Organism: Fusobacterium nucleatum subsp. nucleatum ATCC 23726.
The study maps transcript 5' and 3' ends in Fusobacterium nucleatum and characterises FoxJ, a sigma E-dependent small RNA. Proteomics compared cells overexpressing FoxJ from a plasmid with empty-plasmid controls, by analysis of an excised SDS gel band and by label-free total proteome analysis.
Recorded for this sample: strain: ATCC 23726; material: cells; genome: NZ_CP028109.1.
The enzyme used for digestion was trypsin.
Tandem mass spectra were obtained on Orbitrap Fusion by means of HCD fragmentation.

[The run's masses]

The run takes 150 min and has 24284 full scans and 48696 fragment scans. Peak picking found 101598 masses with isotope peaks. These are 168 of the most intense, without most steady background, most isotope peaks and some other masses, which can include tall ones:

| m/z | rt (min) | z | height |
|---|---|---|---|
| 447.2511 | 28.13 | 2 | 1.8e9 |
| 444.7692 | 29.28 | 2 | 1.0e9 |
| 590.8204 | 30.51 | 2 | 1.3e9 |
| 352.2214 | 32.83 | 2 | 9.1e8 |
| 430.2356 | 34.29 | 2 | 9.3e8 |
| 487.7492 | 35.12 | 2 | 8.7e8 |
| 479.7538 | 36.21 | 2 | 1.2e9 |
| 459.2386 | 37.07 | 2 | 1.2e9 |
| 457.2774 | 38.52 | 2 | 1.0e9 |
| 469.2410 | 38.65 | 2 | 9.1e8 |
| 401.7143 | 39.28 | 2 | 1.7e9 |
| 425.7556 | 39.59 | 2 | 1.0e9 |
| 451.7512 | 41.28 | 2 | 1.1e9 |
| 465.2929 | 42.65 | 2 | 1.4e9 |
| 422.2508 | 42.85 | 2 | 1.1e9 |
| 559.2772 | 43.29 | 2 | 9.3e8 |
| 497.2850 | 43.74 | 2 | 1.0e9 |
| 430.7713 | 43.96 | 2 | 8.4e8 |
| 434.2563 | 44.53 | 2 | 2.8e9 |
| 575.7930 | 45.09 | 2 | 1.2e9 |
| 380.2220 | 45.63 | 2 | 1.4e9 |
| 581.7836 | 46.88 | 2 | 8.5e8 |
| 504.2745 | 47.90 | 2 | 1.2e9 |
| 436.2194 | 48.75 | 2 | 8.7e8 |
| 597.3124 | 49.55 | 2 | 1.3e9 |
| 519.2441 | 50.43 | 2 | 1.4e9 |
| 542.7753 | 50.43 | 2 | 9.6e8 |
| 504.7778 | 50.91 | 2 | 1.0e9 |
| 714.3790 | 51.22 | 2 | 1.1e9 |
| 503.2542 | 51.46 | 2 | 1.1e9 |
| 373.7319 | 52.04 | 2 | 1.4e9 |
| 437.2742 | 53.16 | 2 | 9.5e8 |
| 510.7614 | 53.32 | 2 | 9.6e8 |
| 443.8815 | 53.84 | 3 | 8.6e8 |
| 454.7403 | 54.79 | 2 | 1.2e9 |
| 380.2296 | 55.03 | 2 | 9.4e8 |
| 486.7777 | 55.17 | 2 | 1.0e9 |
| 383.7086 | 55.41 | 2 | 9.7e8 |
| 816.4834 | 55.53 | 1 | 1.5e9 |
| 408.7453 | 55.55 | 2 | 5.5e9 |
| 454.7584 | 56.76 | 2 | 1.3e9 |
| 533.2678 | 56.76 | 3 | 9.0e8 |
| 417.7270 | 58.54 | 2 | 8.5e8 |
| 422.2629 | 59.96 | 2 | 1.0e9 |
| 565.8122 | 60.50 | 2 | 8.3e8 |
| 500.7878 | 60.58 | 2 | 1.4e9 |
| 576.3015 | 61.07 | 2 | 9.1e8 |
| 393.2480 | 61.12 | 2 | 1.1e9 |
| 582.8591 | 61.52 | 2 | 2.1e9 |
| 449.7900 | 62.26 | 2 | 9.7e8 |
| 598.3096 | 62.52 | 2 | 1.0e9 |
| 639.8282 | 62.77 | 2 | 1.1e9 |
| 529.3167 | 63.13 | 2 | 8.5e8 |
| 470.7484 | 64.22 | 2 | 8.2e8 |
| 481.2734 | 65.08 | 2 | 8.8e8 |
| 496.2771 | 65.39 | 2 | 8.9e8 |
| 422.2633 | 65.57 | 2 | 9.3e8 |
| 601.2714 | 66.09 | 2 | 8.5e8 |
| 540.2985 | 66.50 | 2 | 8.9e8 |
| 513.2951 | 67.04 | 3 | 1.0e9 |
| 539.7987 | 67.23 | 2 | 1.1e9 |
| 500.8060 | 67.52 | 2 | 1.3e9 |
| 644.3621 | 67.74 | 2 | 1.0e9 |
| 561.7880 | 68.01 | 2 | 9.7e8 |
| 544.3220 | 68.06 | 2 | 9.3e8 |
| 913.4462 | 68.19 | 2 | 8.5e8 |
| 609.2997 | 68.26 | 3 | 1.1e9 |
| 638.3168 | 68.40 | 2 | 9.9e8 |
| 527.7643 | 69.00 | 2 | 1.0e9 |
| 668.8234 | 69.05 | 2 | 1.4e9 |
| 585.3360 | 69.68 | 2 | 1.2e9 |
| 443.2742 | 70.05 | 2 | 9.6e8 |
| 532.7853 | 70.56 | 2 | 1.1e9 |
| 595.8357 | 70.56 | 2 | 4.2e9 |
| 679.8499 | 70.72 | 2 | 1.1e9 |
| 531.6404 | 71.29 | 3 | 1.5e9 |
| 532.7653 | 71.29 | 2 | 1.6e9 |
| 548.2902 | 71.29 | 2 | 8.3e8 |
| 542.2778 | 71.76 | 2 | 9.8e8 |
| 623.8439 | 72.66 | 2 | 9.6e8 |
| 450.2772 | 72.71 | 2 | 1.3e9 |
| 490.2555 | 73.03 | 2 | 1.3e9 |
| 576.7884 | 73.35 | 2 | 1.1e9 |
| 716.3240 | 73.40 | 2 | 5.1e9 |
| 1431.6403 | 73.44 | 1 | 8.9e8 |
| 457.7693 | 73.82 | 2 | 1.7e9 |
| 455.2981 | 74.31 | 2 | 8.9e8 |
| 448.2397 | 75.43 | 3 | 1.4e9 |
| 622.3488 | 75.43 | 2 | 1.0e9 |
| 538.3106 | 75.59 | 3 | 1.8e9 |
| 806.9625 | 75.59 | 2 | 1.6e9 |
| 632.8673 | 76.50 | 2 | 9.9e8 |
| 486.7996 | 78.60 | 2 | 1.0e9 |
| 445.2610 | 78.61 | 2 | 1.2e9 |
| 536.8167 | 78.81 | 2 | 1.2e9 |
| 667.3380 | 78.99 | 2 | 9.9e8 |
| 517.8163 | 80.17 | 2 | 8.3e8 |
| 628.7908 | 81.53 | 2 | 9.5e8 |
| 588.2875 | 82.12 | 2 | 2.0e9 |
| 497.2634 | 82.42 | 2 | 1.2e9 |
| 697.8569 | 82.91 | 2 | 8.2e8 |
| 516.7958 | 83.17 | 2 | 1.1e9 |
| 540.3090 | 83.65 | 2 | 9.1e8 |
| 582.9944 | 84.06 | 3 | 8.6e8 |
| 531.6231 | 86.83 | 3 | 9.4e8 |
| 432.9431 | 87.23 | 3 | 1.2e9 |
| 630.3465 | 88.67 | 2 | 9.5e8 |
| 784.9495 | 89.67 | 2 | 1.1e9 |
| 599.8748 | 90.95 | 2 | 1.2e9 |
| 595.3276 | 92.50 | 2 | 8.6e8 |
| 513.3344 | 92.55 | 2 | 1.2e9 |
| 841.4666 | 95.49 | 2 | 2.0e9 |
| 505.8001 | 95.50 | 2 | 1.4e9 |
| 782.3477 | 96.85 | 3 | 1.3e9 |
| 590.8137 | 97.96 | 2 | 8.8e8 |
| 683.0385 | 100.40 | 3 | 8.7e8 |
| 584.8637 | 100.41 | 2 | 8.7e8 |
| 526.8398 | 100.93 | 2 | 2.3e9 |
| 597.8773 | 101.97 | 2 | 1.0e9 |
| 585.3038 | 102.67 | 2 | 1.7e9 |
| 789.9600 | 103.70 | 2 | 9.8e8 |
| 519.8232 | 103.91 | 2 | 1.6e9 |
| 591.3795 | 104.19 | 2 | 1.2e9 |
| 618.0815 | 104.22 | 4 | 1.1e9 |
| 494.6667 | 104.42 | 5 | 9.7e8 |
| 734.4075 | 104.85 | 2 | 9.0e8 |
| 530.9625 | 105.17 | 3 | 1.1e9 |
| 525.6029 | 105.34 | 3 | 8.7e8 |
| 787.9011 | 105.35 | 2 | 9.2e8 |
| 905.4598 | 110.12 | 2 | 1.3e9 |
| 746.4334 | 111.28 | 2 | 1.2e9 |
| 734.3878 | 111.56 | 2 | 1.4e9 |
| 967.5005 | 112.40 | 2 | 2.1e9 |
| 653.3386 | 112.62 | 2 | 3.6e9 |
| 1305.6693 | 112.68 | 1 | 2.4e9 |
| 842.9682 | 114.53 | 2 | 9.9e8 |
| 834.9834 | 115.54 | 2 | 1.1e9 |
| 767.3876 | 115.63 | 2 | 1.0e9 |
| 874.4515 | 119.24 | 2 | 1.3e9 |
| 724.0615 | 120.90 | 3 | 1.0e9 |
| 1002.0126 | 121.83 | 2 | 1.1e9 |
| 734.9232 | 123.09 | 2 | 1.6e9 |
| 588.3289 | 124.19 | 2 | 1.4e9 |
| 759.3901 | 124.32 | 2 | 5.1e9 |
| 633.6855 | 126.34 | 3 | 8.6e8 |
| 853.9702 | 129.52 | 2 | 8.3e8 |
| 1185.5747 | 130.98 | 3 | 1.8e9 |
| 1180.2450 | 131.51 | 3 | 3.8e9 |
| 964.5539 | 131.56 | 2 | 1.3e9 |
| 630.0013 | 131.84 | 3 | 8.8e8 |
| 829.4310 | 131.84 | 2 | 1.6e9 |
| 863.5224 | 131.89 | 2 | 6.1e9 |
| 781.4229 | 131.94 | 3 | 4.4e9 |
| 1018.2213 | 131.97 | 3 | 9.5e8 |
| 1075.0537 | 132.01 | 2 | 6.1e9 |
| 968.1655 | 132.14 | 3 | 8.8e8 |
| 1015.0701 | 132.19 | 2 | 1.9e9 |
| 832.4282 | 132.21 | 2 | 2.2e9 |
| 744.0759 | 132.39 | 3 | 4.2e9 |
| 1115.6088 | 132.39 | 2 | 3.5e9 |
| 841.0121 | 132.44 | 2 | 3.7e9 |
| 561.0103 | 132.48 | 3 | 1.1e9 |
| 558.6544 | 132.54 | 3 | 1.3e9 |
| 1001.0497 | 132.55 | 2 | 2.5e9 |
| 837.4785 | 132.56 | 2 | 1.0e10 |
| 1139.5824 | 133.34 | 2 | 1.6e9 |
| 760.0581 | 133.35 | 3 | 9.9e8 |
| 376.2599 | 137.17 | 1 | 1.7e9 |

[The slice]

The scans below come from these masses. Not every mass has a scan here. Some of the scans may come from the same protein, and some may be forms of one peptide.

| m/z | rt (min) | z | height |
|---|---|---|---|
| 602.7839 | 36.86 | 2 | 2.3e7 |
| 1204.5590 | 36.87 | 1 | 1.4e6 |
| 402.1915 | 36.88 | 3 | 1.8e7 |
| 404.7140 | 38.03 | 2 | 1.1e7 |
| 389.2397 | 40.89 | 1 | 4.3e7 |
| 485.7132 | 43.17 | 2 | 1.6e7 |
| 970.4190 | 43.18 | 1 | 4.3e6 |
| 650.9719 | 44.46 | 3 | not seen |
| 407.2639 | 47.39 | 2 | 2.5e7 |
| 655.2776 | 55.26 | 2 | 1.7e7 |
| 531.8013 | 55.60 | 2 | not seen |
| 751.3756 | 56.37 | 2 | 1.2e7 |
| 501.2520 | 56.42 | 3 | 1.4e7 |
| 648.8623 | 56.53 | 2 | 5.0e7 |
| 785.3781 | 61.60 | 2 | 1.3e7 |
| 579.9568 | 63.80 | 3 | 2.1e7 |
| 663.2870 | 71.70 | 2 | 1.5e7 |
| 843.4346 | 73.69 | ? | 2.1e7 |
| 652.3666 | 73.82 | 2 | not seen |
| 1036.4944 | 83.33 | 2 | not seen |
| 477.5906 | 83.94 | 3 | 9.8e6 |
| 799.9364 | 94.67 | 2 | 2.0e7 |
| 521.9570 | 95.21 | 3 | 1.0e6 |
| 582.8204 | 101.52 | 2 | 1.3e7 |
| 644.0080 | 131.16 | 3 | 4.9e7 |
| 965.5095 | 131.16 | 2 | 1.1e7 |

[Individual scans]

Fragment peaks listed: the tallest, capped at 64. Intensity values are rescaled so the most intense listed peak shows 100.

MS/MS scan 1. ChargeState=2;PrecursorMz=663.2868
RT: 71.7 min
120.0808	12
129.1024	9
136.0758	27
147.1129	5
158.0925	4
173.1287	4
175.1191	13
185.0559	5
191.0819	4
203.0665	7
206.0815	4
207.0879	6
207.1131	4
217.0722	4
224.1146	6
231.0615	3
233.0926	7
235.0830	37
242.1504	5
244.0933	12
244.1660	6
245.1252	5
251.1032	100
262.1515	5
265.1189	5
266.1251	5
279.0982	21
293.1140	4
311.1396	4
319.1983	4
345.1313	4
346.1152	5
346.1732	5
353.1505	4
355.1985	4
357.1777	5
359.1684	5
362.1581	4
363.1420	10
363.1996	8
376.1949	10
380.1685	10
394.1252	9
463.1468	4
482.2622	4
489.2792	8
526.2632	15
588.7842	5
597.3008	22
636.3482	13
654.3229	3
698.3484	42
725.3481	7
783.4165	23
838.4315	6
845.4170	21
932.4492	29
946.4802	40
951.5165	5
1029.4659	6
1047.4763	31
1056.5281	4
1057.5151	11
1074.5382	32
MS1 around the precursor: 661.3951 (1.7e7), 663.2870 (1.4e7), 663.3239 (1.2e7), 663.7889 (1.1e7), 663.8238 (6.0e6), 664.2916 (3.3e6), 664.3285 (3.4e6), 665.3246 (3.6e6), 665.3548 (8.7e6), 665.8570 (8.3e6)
Ions assigned: 120.0808 Imm-F | 136.0758 Imm-Y | 158.0925 y1-NH3 | 175.1191 y1 | 185.0559 int DS-H2O | 203.0665 int DS | 245.1252 y2-NH3 | 251.1032 a2 | 262.1515 y2 | 265.1189 int YT | 279.0982 b2 | 346.1732 y3-NH3 | 363.1996 y3 | 394.1252 b3 | 463.1468 b4-H2O | 526.2632 y4 | 597.3008 y5 | 698.3484 y6 | 845.4170 y7 | 932.4492 y8 | 1029.4659 y9-H2O | 1047.4763 y9
Candidate: DYDSFTAYTSR
Certainty: very high, 99%
Likely interfering peptide: NHQYFFIGGSR/2 at m/z 663.32, with 376.1949 y4 | 380.1685 b3 | 489.2792 y5 | 636.3482 y6 | 783.4165 y7 | 946.4802 y8 | 1074.5382 y9

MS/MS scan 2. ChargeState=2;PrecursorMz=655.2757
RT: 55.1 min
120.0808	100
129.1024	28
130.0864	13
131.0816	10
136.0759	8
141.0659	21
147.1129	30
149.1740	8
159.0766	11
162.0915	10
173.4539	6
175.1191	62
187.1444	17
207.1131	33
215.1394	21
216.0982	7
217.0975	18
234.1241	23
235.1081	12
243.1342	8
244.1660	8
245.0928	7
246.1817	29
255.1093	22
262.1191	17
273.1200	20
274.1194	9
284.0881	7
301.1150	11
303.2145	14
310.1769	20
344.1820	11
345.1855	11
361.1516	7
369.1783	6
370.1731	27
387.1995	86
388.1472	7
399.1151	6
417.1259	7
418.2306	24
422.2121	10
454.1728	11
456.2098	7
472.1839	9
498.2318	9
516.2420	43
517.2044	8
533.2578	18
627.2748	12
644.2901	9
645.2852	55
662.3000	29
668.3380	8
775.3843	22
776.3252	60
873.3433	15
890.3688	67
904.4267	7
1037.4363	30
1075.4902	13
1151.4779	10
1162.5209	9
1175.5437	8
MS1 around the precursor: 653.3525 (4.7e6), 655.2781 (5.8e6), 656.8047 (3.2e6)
Ions assigned: 120.0808 Imm-F | 131.0816 a2 | 141.0659 b2-H2O | 159.0766 b2 | 175.1191 y1 | 216.0982 int TN | 234.1241 int NF-CO | 255.1093 b3-H2O | 262.1191 int NF | 273.1200 b3 | 370.1731 y3-NH3 | 387.1995 y3 | 498.2318 y4-H2O | 516.2420 y4 | 517.2044 b5-NH3 | 627.2748 y5-H2O | 645.2852 y5 | 776.3252 y6 | 873.3433 y7-NH3 | 890.3688 y7 | 1037.4363 y8 | 1151.4779 y9
Candidate: GTNFNMEEPDR
Certainty: very high, 99%

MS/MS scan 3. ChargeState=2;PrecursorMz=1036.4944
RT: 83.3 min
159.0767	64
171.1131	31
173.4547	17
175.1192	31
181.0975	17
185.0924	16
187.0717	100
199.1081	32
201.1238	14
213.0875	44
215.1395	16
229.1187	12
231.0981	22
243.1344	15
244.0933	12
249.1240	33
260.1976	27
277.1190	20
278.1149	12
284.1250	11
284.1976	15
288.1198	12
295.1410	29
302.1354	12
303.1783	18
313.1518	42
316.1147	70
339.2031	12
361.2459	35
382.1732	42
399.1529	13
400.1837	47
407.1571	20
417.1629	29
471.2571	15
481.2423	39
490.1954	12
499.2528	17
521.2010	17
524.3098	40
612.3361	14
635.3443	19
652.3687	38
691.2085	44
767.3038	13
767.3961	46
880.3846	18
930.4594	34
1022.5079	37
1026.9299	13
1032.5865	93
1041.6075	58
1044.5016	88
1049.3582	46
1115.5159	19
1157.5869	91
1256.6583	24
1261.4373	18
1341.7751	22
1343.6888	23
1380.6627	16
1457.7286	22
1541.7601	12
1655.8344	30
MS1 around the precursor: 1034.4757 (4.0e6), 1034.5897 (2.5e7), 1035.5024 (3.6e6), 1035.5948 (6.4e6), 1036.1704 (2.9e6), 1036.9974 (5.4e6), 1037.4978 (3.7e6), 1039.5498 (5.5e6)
Ions assigned: 159.0767 a2 | 171.1131 int TP-CO | 181.0975 int TP-H2O | 187.0717 b2 | 199.1081 int TP | 213.0875 int ET-H2O | 215.1395 int TI | 231.0981 int ET | 244.0933 int DQ | 260.1976 y2 | 278.1149 int NY | 284.1250 int AET-H2O | 288.1198 a3 | 295.1410 int PTN-H2O | 302.1354 int AET | 313.1518 int PTN | 316.1147 b3 | 361.2459 y3 | 399.1529 b4-H2O | 400.1837 int PTNS | 407.1571 int YDQ | 417.1629 b4 | 499.2528 int PTNSV | 521.2010 int NYDQ | 524.3098 y4 | 612.3361 int PTNSVI | 635.3443 y5-NH3 | 652.3687 y5 | 767.3961 y6 | 930.4594 y7 | 1044.5016 y8 | 1157.5869 y9 | 1256.6583 y10 | 1343.6888 y11 | 1457.7286 y12 | 1541.7601 y13-NH3 | 1655.8344 y14
Candidate: DAETPTNSVINYDQYTIK
Certainty: very high, 99%

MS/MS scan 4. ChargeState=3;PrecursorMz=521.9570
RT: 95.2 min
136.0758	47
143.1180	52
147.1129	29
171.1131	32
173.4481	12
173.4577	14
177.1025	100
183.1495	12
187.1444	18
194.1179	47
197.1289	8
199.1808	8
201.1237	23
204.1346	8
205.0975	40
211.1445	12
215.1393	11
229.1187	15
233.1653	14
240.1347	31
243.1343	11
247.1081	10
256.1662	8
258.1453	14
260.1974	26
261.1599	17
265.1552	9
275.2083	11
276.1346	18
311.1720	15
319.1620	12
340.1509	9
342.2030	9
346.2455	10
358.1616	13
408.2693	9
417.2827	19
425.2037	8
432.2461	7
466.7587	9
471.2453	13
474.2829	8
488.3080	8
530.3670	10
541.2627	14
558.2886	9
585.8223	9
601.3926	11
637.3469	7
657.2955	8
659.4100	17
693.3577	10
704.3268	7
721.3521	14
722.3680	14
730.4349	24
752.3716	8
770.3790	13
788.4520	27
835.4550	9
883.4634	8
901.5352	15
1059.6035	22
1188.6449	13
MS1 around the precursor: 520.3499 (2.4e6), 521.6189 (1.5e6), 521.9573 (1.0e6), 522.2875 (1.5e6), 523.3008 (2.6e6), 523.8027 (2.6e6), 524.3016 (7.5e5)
Ions assigned: 136.0758 Imm-Y | 147.1129 y1 | 187.1444 y3(2+) | 260.1974 y2 | 488.3080 y4 | 541.2627 b5-NH3 | 558.2886 b5 | 601.3926 y5 | 693.3577 a6 | 704.3268 b6-NH3 | 721.3521 b6 | 730.4349 y6
Candidate: KIDSNYLELDLIK
Certainty: high, 90%

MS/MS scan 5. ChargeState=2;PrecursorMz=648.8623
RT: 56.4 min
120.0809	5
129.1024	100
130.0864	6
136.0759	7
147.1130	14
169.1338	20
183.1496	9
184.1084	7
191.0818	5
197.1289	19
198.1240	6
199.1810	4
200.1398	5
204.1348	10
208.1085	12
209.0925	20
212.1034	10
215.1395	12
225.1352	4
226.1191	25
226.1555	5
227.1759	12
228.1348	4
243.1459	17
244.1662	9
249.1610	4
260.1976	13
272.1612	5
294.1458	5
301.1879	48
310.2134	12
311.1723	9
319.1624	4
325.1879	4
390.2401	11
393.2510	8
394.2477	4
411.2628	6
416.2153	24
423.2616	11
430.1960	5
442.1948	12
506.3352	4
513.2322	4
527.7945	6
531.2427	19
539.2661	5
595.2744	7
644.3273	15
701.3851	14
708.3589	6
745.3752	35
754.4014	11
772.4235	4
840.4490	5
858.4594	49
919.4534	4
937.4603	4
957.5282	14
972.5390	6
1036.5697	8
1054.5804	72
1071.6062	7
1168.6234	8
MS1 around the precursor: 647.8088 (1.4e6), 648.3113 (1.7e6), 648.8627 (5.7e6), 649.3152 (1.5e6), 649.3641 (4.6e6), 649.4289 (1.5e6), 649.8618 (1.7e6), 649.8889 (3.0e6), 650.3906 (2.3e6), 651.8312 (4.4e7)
Ions assigned: 129.1024 y1-H2O | 130.0864 y1-NH3 | 147.1130 y1 | 169.1338 int PV-CO | 184.1084 int NP-CO | 197.1289 int PV | 212.1034 int NP | 215.1395 int LT | 225.1352 b2-H2O | 226.1191 b2-NH3 | 226.1555 y2-H2O | 243.1459 b2 | 244.1662 y2 | 301.1879 y3 | 310.2134 int PVL | 311.1723 int NPV | 411.2628 int PVLT | 416.2153 y4 | 513.2322 y5-H2O | 527.7945 y10(2+) | 531.2427 y5 | 644.3273 y6 | 745.3752 y7 | 840.4490 y8-H2O | 858.4594 y8 | 957.5282 y9 | 1036.5697 y10-H2O | 1054.5804 y10 | 1168.6234 y11
Candidate: KNPVLTIDDGPK
Certainty: very high, 99%

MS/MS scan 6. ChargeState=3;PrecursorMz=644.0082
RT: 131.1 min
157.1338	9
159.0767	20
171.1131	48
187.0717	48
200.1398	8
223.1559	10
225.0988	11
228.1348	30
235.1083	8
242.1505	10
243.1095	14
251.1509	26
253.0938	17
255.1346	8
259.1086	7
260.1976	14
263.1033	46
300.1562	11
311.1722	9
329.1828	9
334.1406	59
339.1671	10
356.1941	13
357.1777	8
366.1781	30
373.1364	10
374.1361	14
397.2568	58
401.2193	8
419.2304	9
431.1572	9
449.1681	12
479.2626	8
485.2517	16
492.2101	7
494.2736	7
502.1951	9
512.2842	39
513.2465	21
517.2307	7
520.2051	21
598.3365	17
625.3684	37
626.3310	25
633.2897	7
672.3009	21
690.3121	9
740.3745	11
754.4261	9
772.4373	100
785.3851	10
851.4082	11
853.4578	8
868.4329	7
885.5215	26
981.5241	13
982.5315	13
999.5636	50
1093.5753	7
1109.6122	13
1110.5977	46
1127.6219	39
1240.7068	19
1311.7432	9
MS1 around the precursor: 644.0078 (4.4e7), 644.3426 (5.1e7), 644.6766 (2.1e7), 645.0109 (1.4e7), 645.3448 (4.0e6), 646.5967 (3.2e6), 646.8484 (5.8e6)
Ions assigned: 159.0767 int GE-CO | 171.1131 b2 | 187.0717 int GE | 200.1398 a3 | 223.1559 int HL-CO | 225.0988 int DH-CO | 228.1348 b3 | 235.1083 int FD-CO | 242.1505 int IQ | 243.1095 int QN | 251.1509 int HL | 253.0938 int DH | 260.1976 y2 | 263.1033 int FD | 300.1562 int LGE | 329.1828 a4 | 334.1406 int GEF | 339.1671 b4-H2O | 356.1941 int IQN | 357.1777 b4 | 366.1781 int LDH | 397.2568 y3 | 449.1681 int GEFD | 479.2626 int LDHL | 494.2736 y4-H2O | 512.2842 y4 | 513.2465 int FLDH | 625.3684 y5 | 672.3009 b7-H2O | 690.3121 b7 | 754.4261 y6-H2O | 772.4373 y6 | 785.3851 b8-H2O | 885.5215 y7 | 982.5315 y8-NH3 | 999.5636 y8 | 1109.6122 y9-H2O | 1110.5977 y9-NH3 | 1127.6219 y9 | 1240.7068 y10 | 1311.7432 y11
Candidate: GLGEFDAIQNIFLDHLK
Certainty: very high, 99%

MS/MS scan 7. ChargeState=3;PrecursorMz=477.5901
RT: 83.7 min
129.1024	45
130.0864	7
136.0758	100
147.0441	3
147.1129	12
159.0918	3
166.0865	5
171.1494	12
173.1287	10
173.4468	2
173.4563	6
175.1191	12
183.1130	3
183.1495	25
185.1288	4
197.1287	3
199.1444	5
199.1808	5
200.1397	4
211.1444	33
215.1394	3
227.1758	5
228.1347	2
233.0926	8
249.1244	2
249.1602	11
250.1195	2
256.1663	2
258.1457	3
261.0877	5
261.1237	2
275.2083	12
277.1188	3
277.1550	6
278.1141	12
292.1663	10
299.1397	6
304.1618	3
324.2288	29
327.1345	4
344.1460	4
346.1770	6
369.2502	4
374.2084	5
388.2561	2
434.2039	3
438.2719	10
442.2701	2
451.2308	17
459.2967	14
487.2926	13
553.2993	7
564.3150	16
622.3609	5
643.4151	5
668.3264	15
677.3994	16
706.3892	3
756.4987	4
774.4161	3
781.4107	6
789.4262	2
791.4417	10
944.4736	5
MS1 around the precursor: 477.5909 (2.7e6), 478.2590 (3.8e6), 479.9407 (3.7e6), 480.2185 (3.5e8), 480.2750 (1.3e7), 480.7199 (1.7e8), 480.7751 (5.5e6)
Ions assigned: 129.1024 y1-H2O | 130.0864 y1-NH3 | 136.0758 Imm-Y | 147.1129 y1 | 183.1495 a2 | 199.1808 int LL-CO | 211.1444 b2 | 227.1758 int LL | 275.2083 y2 | 277.1550 y4(2+) | 292.1663 int YK | 299.1397 int YY-CO | 324.2288 b3 | 327.1345 int YY | 344.1460 int IDD | 438.2719 y3 | 459.2967 a4 | 487.2926 b4 | 553.2993 y4 | 668.3264 y5 | 781.4107 y6 | 944.4736 y7
Candidate: PLLYYIDDYKK
Certainty: very high, 99%

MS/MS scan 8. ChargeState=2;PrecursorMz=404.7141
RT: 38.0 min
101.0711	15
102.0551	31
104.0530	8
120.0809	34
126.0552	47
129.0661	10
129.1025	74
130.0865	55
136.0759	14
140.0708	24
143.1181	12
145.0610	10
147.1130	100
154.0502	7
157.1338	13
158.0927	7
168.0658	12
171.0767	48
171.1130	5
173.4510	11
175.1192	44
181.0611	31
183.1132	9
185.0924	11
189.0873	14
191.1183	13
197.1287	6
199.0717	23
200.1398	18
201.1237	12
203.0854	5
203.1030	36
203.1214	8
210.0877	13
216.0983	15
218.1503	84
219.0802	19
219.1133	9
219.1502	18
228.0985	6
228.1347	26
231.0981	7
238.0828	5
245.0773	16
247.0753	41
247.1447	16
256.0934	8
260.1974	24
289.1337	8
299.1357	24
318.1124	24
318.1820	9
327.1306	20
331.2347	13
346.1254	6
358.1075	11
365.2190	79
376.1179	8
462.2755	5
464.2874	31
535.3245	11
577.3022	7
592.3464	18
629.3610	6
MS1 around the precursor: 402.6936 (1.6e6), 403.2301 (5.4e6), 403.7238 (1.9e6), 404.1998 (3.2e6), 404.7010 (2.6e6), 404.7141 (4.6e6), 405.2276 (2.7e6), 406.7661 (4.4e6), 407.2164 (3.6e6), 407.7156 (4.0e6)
Ions assigned: 102.0551 a1 | 120.0809 Imm-F | 129.1025 y1-H2O | 130.0865 y1-NH3 | 147.1130 y1 | 189.0873 a2 | 199.0717 b2-H2O | 200.1398 y2-H2O | 201.1237 y2-NH3 | 216.0983 int SGA | 218.1503 y2 | 228.1347 int GAV | 256.0934 b3-H2O | 318.1820 int AVF | 327.1306 b4-H2O | 365.2190 y3 | 464.2874 y4 | 535.3245 y5 | 592.3464 y6
Candidate: ESGAVFAK
Certainty: very high, 99%
Likely interfering peptide: TEDMALK/2 at m/z 404.20, with 231.0981 b2 | 260.1974 y2 | 331.2347 y3 | 346.1254 b3 | 462.2755 y4 | 577.3022 y5

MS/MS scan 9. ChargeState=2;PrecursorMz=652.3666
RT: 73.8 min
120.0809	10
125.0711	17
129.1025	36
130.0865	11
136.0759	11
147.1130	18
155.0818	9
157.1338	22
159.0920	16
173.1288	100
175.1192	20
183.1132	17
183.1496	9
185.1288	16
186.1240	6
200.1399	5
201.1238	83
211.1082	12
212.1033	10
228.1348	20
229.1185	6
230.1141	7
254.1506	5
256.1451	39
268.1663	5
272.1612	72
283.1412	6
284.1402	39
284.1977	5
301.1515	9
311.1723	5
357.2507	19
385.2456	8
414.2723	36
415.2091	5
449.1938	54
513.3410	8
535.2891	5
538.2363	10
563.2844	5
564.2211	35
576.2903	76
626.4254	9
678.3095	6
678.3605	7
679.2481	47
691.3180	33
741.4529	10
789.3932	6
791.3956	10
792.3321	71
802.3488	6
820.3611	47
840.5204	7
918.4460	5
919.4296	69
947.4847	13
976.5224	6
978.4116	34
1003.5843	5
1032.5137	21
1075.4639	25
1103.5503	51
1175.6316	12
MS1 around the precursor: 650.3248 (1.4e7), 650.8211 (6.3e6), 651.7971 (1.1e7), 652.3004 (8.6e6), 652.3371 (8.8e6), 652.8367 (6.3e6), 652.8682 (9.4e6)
Ions assigned: 129.1025 y1-H2O | 130.0865 y1-NH3 | 136.0759 Imm-Y | 147.1130 y1 | 186.1240 b2 | 283.1412 b3-H2O | 301.1515 b3 | 357.2507 y3 | 414.2723 y4 | 513.3410 y5 | 535.2891 a5 | 563.2844 b5 | 626.4254 y6 | 678.3095 b6 | 741.4529 y7 | 791.3956 b7 | 840.5204 y8 | 947.4847 b9 | 1003.5843 y9 | 1175.6316 y11
Candidate: KGDYVDLVGPIK
Certainty: high, 90%

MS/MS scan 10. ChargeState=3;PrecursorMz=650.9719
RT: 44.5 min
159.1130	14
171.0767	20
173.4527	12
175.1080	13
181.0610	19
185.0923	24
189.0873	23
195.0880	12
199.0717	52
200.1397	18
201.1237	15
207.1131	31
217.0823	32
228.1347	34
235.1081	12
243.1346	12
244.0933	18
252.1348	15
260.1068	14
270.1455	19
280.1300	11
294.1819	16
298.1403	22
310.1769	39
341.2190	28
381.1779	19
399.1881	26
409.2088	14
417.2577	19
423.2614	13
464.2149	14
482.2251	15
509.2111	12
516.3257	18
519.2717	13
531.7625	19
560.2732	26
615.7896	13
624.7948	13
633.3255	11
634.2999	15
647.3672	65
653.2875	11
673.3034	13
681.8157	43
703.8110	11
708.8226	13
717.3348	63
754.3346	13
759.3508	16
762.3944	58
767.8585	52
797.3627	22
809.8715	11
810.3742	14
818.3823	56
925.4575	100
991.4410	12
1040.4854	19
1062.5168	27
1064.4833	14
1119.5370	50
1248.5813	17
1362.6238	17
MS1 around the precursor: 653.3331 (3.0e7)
Ions assigned: 189.0873 a2 | 195.0880 int GH | 199.0717 b2-H2O | 201.1237 int VT | 217.0823 b2 | 244.0933 int NE | 298.1403 b3-H2O | 399.1881 b4-H2O | 417.2577 y3 | 509.2111 int YDMV | 516.3257 y4 | 531.7625 y8(2+) | 560.2732 y9(2+) | 615.7896 y10-H2O(2+) | 624.7948 y10(2+) | 647.3672 y5 | 673.3034 y11-NH3(2+) | 681.8157 y11(2+) | 708.8226 y12-NH3(2+) | 717.3348 y12(2+) | 759.3508 y13-NH3(2+) | 762.3944 y6 | 767.8585 y13(2+) | 809.8715 y14-NH3(2+) | 810.3742 y14-NH3(2+)+i | 818.3823 y14(2+) | 925.4575 y7 | 1062.5168 y8 | 1119.5370 y9 | 1248.5813 y10 | 1362.6238 y11
Candidate: ESVTTANEGHYDMVNRK
Certainty: very high, 99%

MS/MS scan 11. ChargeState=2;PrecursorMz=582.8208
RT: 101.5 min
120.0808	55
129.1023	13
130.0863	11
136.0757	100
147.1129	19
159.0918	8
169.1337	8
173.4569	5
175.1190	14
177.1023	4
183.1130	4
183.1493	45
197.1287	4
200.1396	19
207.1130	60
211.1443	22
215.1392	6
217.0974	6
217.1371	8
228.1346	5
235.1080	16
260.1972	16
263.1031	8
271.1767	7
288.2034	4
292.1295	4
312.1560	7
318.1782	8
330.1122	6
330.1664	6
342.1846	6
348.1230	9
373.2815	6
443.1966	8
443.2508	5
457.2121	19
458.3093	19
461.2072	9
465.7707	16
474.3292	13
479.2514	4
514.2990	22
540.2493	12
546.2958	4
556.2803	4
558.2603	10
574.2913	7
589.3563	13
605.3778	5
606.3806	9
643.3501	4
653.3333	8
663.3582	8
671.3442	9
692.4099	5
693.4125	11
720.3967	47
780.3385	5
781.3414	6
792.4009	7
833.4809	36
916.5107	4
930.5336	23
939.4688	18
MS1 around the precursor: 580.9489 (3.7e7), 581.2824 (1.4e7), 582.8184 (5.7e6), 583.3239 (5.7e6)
Ions assigned: 129.1023 y1-H2O | 130.0863 y1-NH3 | 136.0757 Imm-Y | 147.1129 y1 | 183.1493 int PL-CO | 197.1287 int TL-H2O | 207.1130 a2 | 211.1443 int PL | 215.1392 int TL | 217.0974 b2-H2O | 235.1080 b2 | 260.1972 y2 | 312.1560 int DTL-H2O | 330.1122 int MDT-H2O | 330.1664 int DTL | 342.1846 int PLM | 348.1230 int MDT | 373.2815 y3 | 443.2508 int DTLL | 457.2121 int PLMD | 461.2072 int LMDT | 465.7707 y8(2+) | 474.3292 y4 | 558.2603 int PLMDT | 589.3563 y5 | 671.3442 int PLMDTL | 720.3967 y6 | 833.4809 y7 | 930.5336 y8
Candidate: AYPLMDTLLK
Certainty: high, 85%
Close rivals: AYPLMDTLIK (very low, 15%)

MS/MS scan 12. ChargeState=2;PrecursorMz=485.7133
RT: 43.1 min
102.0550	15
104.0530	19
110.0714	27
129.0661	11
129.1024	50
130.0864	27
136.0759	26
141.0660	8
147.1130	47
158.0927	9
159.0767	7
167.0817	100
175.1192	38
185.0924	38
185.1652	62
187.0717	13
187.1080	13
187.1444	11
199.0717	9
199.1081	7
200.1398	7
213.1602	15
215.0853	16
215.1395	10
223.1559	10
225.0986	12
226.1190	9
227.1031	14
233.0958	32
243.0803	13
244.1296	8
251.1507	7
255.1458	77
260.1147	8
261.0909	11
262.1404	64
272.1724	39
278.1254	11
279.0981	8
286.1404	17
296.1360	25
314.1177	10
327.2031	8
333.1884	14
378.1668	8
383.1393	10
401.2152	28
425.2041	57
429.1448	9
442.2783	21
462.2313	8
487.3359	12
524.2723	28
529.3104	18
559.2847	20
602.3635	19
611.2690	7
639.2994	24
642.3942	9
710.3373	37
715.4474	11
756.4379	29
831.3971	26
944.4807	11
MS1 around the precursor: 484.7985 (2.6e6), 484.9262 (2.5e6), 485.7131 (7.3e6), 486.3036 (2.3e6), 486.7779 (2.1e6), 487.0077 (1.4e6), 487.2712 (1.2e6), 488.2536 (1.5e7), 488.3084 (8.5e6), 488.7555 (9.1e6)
Ions assigned: 102.0550 a1 | 104.0530 Imm-M | 129.1024 y1-H2O | 130.0864 y1-NH3 | 136.0759 Imm-Y | 147.1130 y1 | 233.0958 a2 | 243.0803 b2-H2O | 244.1296 y2-H2O | 261.0909 b2 | 262.1404 y2 | 286.1404 int ADV | 314.1177 b3-H2O | 378.1668 int DVY | 425.2041 y3 | 429.1448 b4-H2O | 524.2723 y4 | 639.2994 y5 | 710.3373 y6
Candidate: EMADVYDK
Certainty: very high, 98%
Likely interfering peptide: VIASHIGTNPETGR/3 at m/z 484.59, with 175.1192 y1 | 213.1602 b2 | 333.1884 y3 | 462.2313 y4 | 559.2847 y5 | 831.3971 y8 | 944.4807 y9

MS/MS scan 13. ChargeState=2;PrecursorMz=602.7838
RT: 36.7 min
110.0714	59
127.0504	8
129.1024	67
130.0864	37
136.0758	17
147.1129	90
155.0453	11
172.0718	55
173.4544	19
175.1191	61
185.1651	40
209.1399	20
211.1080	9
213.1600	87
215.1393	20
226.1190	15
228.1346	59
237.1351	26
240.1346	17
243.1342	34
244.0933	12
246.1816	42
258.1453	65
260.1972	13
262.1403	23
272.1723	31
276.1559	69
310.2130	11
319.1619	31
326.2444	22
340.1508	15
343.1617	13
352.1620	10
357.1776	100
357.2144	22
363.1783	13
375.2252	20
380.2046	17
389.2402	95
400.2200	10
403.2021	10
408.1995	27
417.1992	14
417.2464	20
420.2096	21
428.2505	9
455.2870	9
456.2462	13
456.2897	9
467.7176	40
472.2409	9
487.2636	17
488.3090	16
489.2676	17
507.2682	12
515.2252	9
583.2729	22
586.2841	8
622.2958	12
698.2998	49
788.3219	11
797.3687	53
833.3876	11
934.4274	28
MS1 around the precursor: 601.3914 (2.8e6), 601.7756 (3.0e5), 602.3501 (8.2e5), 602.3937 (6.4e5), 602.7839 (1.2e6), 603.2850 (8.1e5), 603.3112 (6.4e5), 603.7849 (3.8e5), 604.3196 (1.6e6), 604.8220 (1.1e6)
Ions assigned: 110.0714 Imm-H | 129.1024 y1-H2O | 130.0864 y1-NH3 | 136.0758 Imm-Y | 147.1129 y1 | 155.0453 b2-NH3 | 172.0718 b2 | 262.1403 y2 | 319.1619 y3 | 352.1620 int HVD | 380.2046 a4 | 408.1995 b4 | 420.2096 y4 | 467.7176 y8(2+) | 507.2682 b5 | 515.2252 int HVDY | 583.2729 y5 | 622.2958 b6 | 698.2998 y6 | 797.3687 y7 | 934.4274 y8
Candidate: GNVHVDYTGDK
Certainty: very high, 99%

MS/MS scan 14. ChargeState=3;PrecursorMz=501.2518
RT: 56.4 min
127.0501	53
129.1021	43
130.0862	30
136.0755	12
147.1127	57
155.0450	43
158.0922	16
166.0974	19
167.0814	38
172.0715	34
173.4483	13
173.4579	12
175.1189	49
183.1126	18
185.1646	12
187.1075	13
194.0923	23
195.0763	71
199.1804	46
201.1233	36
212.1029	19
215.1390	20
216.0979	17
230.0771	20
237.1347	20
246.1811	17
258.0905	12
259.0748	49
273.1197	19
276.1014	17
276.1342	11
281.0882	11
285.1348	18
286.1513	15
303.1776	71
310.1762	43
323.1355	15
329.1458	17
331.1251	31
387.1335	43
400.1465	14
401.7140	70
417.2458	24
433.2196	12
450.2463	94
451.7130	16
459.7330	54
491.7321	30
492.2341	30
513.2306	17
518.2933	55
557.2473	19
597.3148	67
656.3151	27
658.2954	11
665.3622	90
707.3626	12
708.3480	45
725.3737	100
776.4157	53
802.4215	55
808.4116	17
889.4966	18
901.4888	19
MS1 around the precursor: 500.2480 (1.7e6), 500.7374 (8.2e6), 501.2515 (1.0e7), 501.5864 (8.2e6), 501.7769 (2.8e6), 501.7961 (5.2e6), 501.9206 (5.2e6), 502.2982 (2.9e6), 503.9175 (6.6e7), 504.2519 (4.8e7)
Ions assigned: 129.1021 y1-H2O | 130.0862 y1-NH3 | 147.1127 y1 | 155.0450 b2-NH3 | 172.0715 b2 | 246.1811 y2 | 273.1197 b3 | 329.1458 int NDV | 331.1251 int TND | 401.7140 y7(2+) | 417.2458 y4 | 518.2933 y5 | 665.3622 y6 | 802.4215 y7 | 901.4888 y8
Candidate: GNTNDVVHFTGNVK
Certainty: very high, 99%
Likely interfering peptide: QM(ox)QFFGAR/2 at m/z 500.74, with 175.1189 y1 | 276.1014 b2 | 303.1776 y3 | 450.2463 y4 | 597.3148 y5 | 725.3737 y6

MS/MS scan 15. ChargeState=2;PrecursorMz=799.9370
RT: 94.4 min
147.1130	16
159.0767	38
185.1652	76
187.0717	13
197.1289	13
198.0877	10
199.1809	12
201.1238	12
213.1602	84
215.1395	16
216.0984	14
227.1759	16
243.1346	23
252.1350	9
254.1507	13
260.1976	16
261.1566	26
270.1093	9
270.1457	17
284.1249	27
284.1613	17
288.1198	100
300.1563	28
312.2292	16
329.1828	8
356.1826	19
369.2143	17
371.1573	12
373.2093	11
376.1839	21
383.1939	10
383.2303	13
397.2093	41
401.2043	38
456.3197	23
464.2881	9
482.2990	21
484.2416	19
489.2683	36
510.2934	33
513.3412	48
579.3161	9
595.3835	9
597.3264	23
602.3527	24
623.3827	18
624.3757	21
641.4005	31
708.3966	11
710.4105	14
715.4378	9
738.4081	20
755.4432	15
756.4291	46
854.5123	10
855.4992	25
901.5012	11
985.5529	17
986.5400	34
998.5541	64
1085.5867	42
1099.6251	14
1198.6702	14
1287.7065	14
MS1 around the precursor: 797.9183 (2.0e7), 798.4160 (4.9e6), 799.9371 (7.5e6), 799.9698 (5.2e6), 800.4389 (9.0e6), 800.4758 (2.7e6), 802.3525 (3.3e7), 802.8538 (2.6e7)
Ions assigned: 147.1130 y1 | 159.0767 b2 | 261.1566 y2 | 270.1093 b3-H2O | 284.1249 int PGE | 288.1198 b3 | 300.1563 int GEL | 371.1573 int SPGE | 373.2093 a4 | 376.1839 y3 | 383.1939 b4-H2O | 397.2093 int PGEI | 401.2043 b4 | 489.2683 y4 | 510.2934 int PGEII | 602.3527 y5 | 623.3827 int PGEIII | 715.4378 y6 | 901.5012 y8 | 998.5541 y9 | 1085.5867 y10 | 1198.6702 y11
Candidate: TGELLSPGEIIIDNK
Certainty: very high, 99%
Likely interfering peptide: LVVSTIMVNQGPVLK/2 at m/z 799.47, with 213.1602 b2 | 260.1976 y2 | 312.2292 b3 | 456.3197 y4 | 513.3412 y5 | 641.4005 y6 | 755.4432 y7 | 854.5123 y8 | 985.5529 y9

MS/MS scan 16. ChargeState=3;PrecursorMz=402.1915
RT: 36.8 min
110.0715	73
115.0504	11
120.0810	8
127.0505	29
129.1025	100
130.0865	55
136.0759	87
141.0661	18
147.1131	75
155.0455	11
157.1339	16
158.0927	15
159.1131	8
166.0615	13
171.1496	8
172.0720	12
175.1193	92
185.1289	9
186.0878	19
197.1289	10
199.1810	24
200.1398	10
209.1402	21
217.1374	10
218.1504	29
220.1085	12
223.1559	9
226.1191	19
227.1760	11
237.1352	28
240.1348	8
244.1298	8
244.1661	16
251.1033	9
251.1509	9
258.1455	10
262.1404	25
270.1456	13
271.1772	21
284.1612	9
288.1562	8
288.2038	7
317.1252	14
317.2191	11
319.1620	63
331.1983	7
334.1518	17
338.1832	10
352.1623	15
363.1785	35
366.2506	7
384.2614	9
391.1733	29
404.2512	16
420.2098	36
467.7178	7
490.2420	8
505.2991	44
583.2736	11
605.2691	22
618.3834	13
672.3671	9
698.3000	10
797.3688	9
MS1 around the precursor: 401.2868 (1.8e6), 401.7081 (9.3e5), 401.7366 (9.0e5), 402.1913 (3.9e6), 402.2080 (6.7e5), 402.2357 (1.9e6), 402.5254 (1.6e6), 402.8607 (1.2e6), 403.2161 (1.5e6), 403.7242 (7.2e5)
Same neutral mass as scan 13, at another charge and at about the same time. The peaks in common include that scan's y1, y2, y3, y4, y5, y6, y7 and y8(2+).
Ions assigned: 110.0715 Imm-H | 129.1025 y1-H2O | 130.0865 y1-NH3 | 136.0759 Imm-Y | 147.1131 y1 | 155.0455 b2-NH3 | 172.0720 b2 | 244.1298 y2-H2O | 262.1404 y2 | 319.1620 y3 | 352.1623 int HVD | 391.1733 b4-NH3 | 420.2098 y4 | 467.7178 y8(2+) | 490.2420 b5-NH3 | 583.2736 y5 | 605.2691 b6-NH3 | 698.3000 y6 | 797.3688 y7
Candidate: GNVHVDYTGDK
Certainty: very high, 99%
Likely interfering peptide: GGALTSVAK/2 at m/z 402.23, with 115.0504 b2 | 186.0878 b3 | 218.1504 y2 | 317.2191 y3 | 404.2512 y4 | 505.2991 y5 | 618.3834 y6

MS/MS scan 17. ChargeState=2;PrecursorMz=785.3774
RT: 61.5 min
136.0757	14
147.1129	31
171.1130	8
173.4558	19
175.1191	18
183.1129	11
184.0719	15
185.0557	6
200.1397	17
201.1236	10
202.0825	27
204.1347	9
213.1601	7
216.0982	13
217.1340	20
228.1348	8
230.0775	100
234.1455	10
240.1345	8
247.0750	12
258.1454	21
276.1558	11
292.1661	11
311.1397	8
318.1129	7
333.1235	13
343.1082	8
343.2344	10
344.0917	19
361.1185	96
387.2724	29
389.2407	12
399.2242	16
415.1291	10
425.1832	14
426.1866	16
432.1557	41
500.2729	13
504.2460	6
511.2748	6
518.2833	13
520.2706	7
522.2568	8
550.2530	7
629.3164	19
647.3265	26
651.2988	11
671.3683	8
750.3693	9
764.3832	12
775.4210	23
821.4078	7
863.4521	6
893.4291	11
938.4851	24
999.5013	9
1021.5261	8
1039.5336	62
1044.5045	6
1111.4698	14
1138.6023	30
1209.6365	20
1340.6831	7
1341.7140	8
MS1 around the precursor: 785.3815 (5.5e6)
Ions assigned: 136.0757 Imm-Y | 147.1129 y1 | 171.1130 int AV | 183.1129 int VT-H2O | 201.1236 int VT | 202.0825 a2 | 230.0775 b2 | 247.0750 int DM | 258.1454 y2-H2O | 276.1558 y2 | 292.1661 int YK | 318.1129 int DMA | 333.1235 a3 | 343.1082 b3-H2O | 344.0917 b3-NH3 | 361.1185 b3 | 389.2407 y3 | 415.1291 b4-NH3 | 432.1557 b4 | 500.2729 y4-H2O | 518.2833 y4 | 520.2706 y8(2+) | 522.2568 int TYKE | 550.2530 int YKEE | 629.3164 y5-H2O | 647.3265 y5 | 775.4210 y6 | 938.4851 y7 | 1021.5261 y8-H2O | 1039.5336 y8 | 1138.6023 y9 | 1209.6365 y10 | 1340.6831 y11
Candidate: NDMAVTYKEELEK
Certainty: very high, 99%

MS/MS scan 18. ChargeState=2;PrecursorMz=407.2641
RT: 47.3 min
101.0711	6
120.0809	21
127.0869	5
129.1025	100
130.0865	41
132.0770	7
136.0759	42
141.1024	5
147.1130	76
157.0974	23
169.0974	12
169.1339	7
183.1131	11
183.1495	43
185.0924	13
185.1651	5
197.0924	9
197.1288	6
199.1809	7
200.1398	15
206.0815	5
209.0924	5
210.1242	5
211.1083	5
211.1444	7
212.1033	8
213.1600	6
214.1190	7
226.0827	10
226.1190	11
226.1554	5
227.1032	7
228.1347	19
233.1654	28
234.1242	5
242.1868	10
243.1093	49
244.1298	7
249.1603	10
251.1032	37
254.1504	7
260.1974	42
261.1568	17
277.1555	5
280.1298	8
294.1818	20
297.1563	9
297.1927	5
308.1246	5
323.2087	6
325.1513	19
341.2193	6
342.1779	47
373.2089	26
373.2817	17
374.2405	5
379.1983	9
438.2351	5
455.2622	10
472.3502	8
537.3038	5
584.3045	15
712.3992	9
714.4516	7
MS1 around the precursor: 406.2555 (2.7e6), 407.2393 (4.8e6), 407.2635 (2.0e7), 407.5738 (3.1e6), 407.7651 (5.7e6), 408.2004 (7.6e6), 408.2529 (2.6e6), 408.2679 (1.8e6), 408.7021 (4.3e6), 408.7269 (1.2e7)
Ions assigned: 129.1025 y1-H2O | 130.0865 y1-NH3 | 147.1130 y1 | 200.1398 a2 | 210.1242 b2-H2O | 211.1083 b2-NH3 | 228.1347 b2 | 242.1868 y2-H2O | 260.1974 y2 | 325.1513 b3-NH3 | 341.2193 int INL | 342.1779 b3 | 438.2351 b4-NH3 | 455.2622 b4 | 472.3502 y4 | 537.3038 b5-NH3
Candidate: NINLVLK
Certainty: low, 45%
Close rivals: VNQVILK (very low, 30%); something else (very low, 25%)

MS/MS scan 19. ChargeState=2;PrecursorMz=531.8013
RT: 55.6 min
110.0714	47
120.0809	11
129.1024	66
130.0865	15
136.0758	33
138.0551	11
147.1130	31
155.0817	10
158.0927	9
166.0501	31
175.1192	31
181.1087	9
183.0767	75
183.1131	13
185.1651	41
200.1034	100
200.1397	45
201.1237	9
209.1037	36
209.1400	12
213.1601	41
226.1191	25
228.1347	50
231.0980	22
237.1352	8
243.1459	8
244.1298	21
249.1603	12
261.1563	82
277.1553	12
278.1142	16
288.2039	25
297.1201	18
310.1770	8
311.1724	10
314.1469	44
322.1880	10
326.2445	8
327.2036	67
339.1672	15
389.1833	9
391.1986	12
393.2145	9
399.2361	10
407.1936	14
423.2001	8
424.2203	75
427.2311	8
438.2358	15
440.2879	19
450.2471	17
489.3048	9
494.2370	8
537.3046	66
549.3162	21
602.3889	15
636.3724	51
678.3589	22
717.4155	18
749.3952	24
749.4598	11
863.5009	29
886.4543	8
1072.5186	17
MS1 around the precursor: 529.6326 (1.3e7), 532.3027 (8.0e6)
Ions assigned: 129.1024 y1-H2O | 130.0865 y1-NH3 | 136.0758 Imm-Y | 147.1130 y1 | 183.0767 b2-NH3 | 200.1034 b2 | 200.1397 int NI-CO | 228.1347 int NI | 243.1459 y2-H2O | 244.1298 y2-NH3 | 249.1603 int LY-CO | 261.1563 y2 | 277.1553 int LY | 278.1142 int YN | 297.1201 b3-NH3 | 310.1770 y5-NH3(2+) | 314.1469 b3 | 326.2445 int IVL | 327.2036 int NIV | 391.1986 int LYN | 399.2361 a4 | 407.1936 y3-NH3 | 424.2203 y3 | 427.2311 b4 | 440.2879 int NIVL | 489.3048 int IVLY | 537.3046 y4 | 636.3724 y5 | 749.4598 y6 | 863.5009 y7
Candidate: AQNIVLYNK
Certainty: very high, 99%
Likely interfering peptide: VLAHVGEHAEVAGFR/3 at m/z 531.28, with 175.1192 y1 | 213.1601 b2 | 322.1880 y2 | 450.2471 y4 | 549.3162 y5 | 678.3589 y6 | 749.3952 y7 | 886.4543 y8 | 1072.5186 y10

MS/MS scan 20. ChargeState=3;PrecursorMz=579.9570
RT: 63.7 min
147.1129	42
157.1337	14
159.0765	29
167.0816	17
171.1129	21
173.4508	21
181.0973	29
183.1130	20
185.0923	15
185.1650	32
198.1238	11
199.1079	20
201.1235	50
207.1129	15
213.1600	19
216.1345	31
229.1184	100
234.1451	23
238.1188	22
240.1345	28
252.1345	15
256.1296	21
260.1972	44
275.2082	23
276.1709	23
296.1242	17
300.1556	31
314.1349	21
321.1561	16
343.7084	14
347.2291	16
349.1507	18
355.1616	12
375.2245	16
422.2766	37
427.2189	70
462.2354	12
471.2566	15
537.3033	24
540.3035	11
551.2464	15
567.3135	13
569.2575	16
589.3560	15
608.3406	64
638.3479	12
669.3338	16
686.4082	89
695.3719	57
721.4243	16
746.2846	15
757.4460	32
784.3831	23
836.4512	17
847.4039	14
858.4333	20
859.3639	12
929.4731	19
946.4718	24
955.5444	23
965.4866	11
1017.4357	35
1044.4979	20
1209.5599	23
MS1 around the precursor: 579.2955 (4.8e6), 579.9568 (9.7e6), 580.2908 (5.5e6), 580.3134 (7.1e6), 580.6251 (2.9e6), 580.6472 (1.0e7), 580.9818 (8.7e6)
Ions assigned: 147.1129 y1 | 159.0765 b2 | 275.2082 y2 | 422.2766 y3 | 462.2354 int ADFK | 537.3033 y4 | 608.3406 y5 | 669.3338 y11(2+) | 721.4243 y6 | 836.4512 y7 | 965.4866 y8 | 1017.4357 b9 | 1209.5599 y10
Candidate: SAIEKDEEDIADFKK
Certainty: very high, 99%
Likely interfering peptide: IDAYGAGYISK/2 at m/z 579.30, with 229.1184 b2 | 234.1451 y2 | 300.1556 b3 | 347.2291 y3 | 567.3135 y5 | 638.3479 y6 | 695.3719 y7 | 858.4333 y8 | 929.4731 y9 | 1044.4979 y10

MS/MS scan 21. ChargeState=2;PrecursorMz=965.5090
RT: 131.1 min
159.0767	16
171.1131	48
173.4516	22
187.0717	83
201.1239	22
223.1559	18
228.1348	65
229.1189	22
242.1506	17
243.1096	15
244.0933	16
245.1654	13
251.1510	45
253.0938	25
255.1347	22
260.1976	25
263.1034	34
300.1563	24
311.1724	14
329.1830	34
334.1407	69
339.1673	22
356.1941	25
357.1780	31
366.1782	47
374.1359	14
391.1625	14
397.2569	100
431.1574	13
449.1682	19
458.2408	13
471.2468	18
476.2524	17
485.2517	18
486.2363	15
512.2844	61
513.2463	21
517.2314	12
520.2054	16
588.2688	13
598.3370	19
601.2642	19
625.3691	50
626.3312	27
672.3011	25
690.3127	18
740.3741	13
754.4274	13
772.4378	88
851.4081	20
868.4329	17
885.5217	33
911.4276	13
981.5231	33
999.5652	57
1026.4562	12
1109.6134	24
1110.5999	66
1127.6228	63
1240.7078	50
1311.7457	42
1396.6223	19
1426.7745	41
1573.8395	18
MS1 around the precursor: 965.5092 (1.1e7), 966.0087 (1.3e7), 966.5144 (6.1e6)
Same neutral mass as scan 6, in a different charge state and at about the same time. Shared peaks include scan 6's y4, y5, y6, y7, y8, y9, y10 and y11.
Ions assigned: 159.0767 int GE-CO | 171.1131 b2 | 187.0717 int GE | 223.1559 int HL-CO | 228.1348 b3 | 242.1506 int IQ | 243.1096 int QN | 251.1510 int HL | 253.0938 int DH | 260.1976 y2 | 263.1034 int FD | 300.1563 int LGE | 329.1830 a4 | 334.1407 int GEF | 339.1673 b4-H2O | 356.1941 int IQN | 357.1780 b4 | 366.1782 int LDH | 397.2569 y3 | 449.1682 int GEFD | 486.2363 b5-H2O | 512.2844 y4 | 513.2463 int FLDH | 601.2642 b6-H2O | 625.3691 y5 | 672.3011 b7-H2O | 690.3127 b7 | 754.4274 y6-H2O | 772.4378 y6 | 885.5217 y7 | 999.5652 y8 | 1109.6134 y9-H2O | 1110.5999 y9-NH3 | 1127.6228 y9 | 1240.7078 y10 | 1311.7457 y11 | 1426.7745 y12 | 1573.8395 y13
Candidate: GLGEFDAIQNIFLDHLK
Certainty: very high, 99%
Likely interfering peptide: DIIEIIDDDIVLQPC(cam)IDSSTIC(cam)STR/3 at m/z 964.48, with 229.1189 b2 | 471.2468 b4 | 911.4276 y8 | 1026.4562 y9 | 1396.6223 y12

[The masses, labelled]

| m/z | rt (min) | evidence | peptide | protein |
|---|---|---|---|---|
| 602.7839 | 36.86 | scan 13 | GNVHVDYTGDK | Organic solvent tolerance-like N-terminal domain-containing protein (D5RBP7) |
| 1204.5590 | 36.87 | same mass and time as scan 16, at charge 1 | GNVHVDYTGDK | Organic solvent tolerance-like N-terminal domain-containing protein (D5RBP7) |
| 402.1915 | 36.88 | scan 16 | GNVHVDYTGDK | Organic solvent tolerance-like N-terminal domain-containing protein (D5RBP7) |
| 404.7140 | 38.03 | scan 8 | ESGAVFAK | Organic solvent tolerance-like N-terminal domain-containing protein (D5RBP7) |
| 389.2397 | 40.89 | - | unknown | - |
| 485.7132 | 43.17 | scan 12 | EMADVYDK | Organic solvent tolerance-like N-terminal domain-containing protein (D5RBP7) |
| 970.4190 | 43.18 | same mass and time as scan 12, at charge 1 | EMADVYDK | Organic solvent tolerance-like N-terminal domain-containing protein (D5RBP7) |
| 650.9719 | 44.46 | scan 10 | ESVTTANEGHYDMVNRK | Organic solvent tolerance-like N-terminal domain-containing protein (D5RBP7) |
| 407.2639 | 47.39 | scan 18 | NINLVLK (only a guess) | - |
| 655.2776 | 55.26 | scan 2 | GTNFNMEEPDR | Organic solvent tolerance-like N-terminal domain-containing protein (D5RBP7) |
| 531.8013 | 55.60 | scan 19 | AQNIVLYNK | Organic solvent tolerance-like N-terminal domain-containing protein (D5RBP7) |
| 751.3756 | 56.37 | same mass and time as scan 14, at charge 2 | GNTNDVVHFTGNVK | Organic solvent tolerance-like N-terminal domain-containing protein (D5RBP7) |
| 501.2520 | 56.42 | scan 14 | GNTNDVVHFTGNVK | Organic solvent tolerance-like N-terminal domain-containing protein (D5RBP7) |
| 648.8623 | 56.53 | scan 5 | KNPVLTIDDGPK | Organic solvent tolerance-like N-terminal domain-containing protein (D5RBP7) |
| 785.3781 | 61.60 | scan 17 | NDMAVTYKEELEK | cbiK |
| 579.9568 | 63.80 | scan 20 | SAIEKDEEDIADFKK | cbiK |
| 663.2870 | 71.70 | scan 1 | DYDSFTAYTSR | cbiK |
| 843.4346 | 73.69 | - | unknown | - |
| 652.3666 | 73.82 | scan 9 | KGDYVDLVGPIK | Organic solvent tolerance-like N-terminal domain-containing protein (D5RBP7) |
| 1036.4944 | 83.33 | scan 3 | DAETPTNSVINYDQYTIK | Organic solvent tolerance-like N-terminal domain-containing protein (D5RBP7) |
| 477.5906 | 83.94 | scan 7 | PLLYYIDDYKK | cbiK |
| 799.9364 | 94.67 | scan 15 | TGELLSPGEIIIDNK | Organic solvent tolerance-like N-terminal domain-containing protein (D5RBP7) |
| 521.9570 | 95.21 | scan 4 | KIDSNYLELDLIK | Organic solvent tolerance-like N-terminal domain-containing protein (D5RBP7) |
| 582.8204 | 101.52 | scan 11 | AYPLMDTLLK | cbiK |
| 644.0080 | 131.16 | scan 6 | GLGEFDAIQNIFLDHLK | cbiK |
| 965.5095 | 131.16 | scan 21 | GLGEFDAIQNIFLDHLK | cbiK |

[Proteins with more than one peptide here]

- Scans 1, 6, 7, 11, 17, 20 and 21: 6 peptides of Cobalt chelatase (CbiK) (cbiK, D5REW9). These scans cover residues 46-56, 122-132, 187-196, 221-233 and 245-276 of its 283 residues.
- Scans 2, 3, 4, 5, 8, 9, 10, 12, 13, 14, 15, 16 and 19: 12 peptides of Organic solvent tolerance-like N-terminal domain-containing protein (HMPREF0397_0632, D5RBP7). These scans cover residues 471-485, 529-540, 595-605, 609-617, 650-667, 676-683, 702-715, 762-774, 781-792, 841-848, 855-871 and 876-886 of its 901 residues.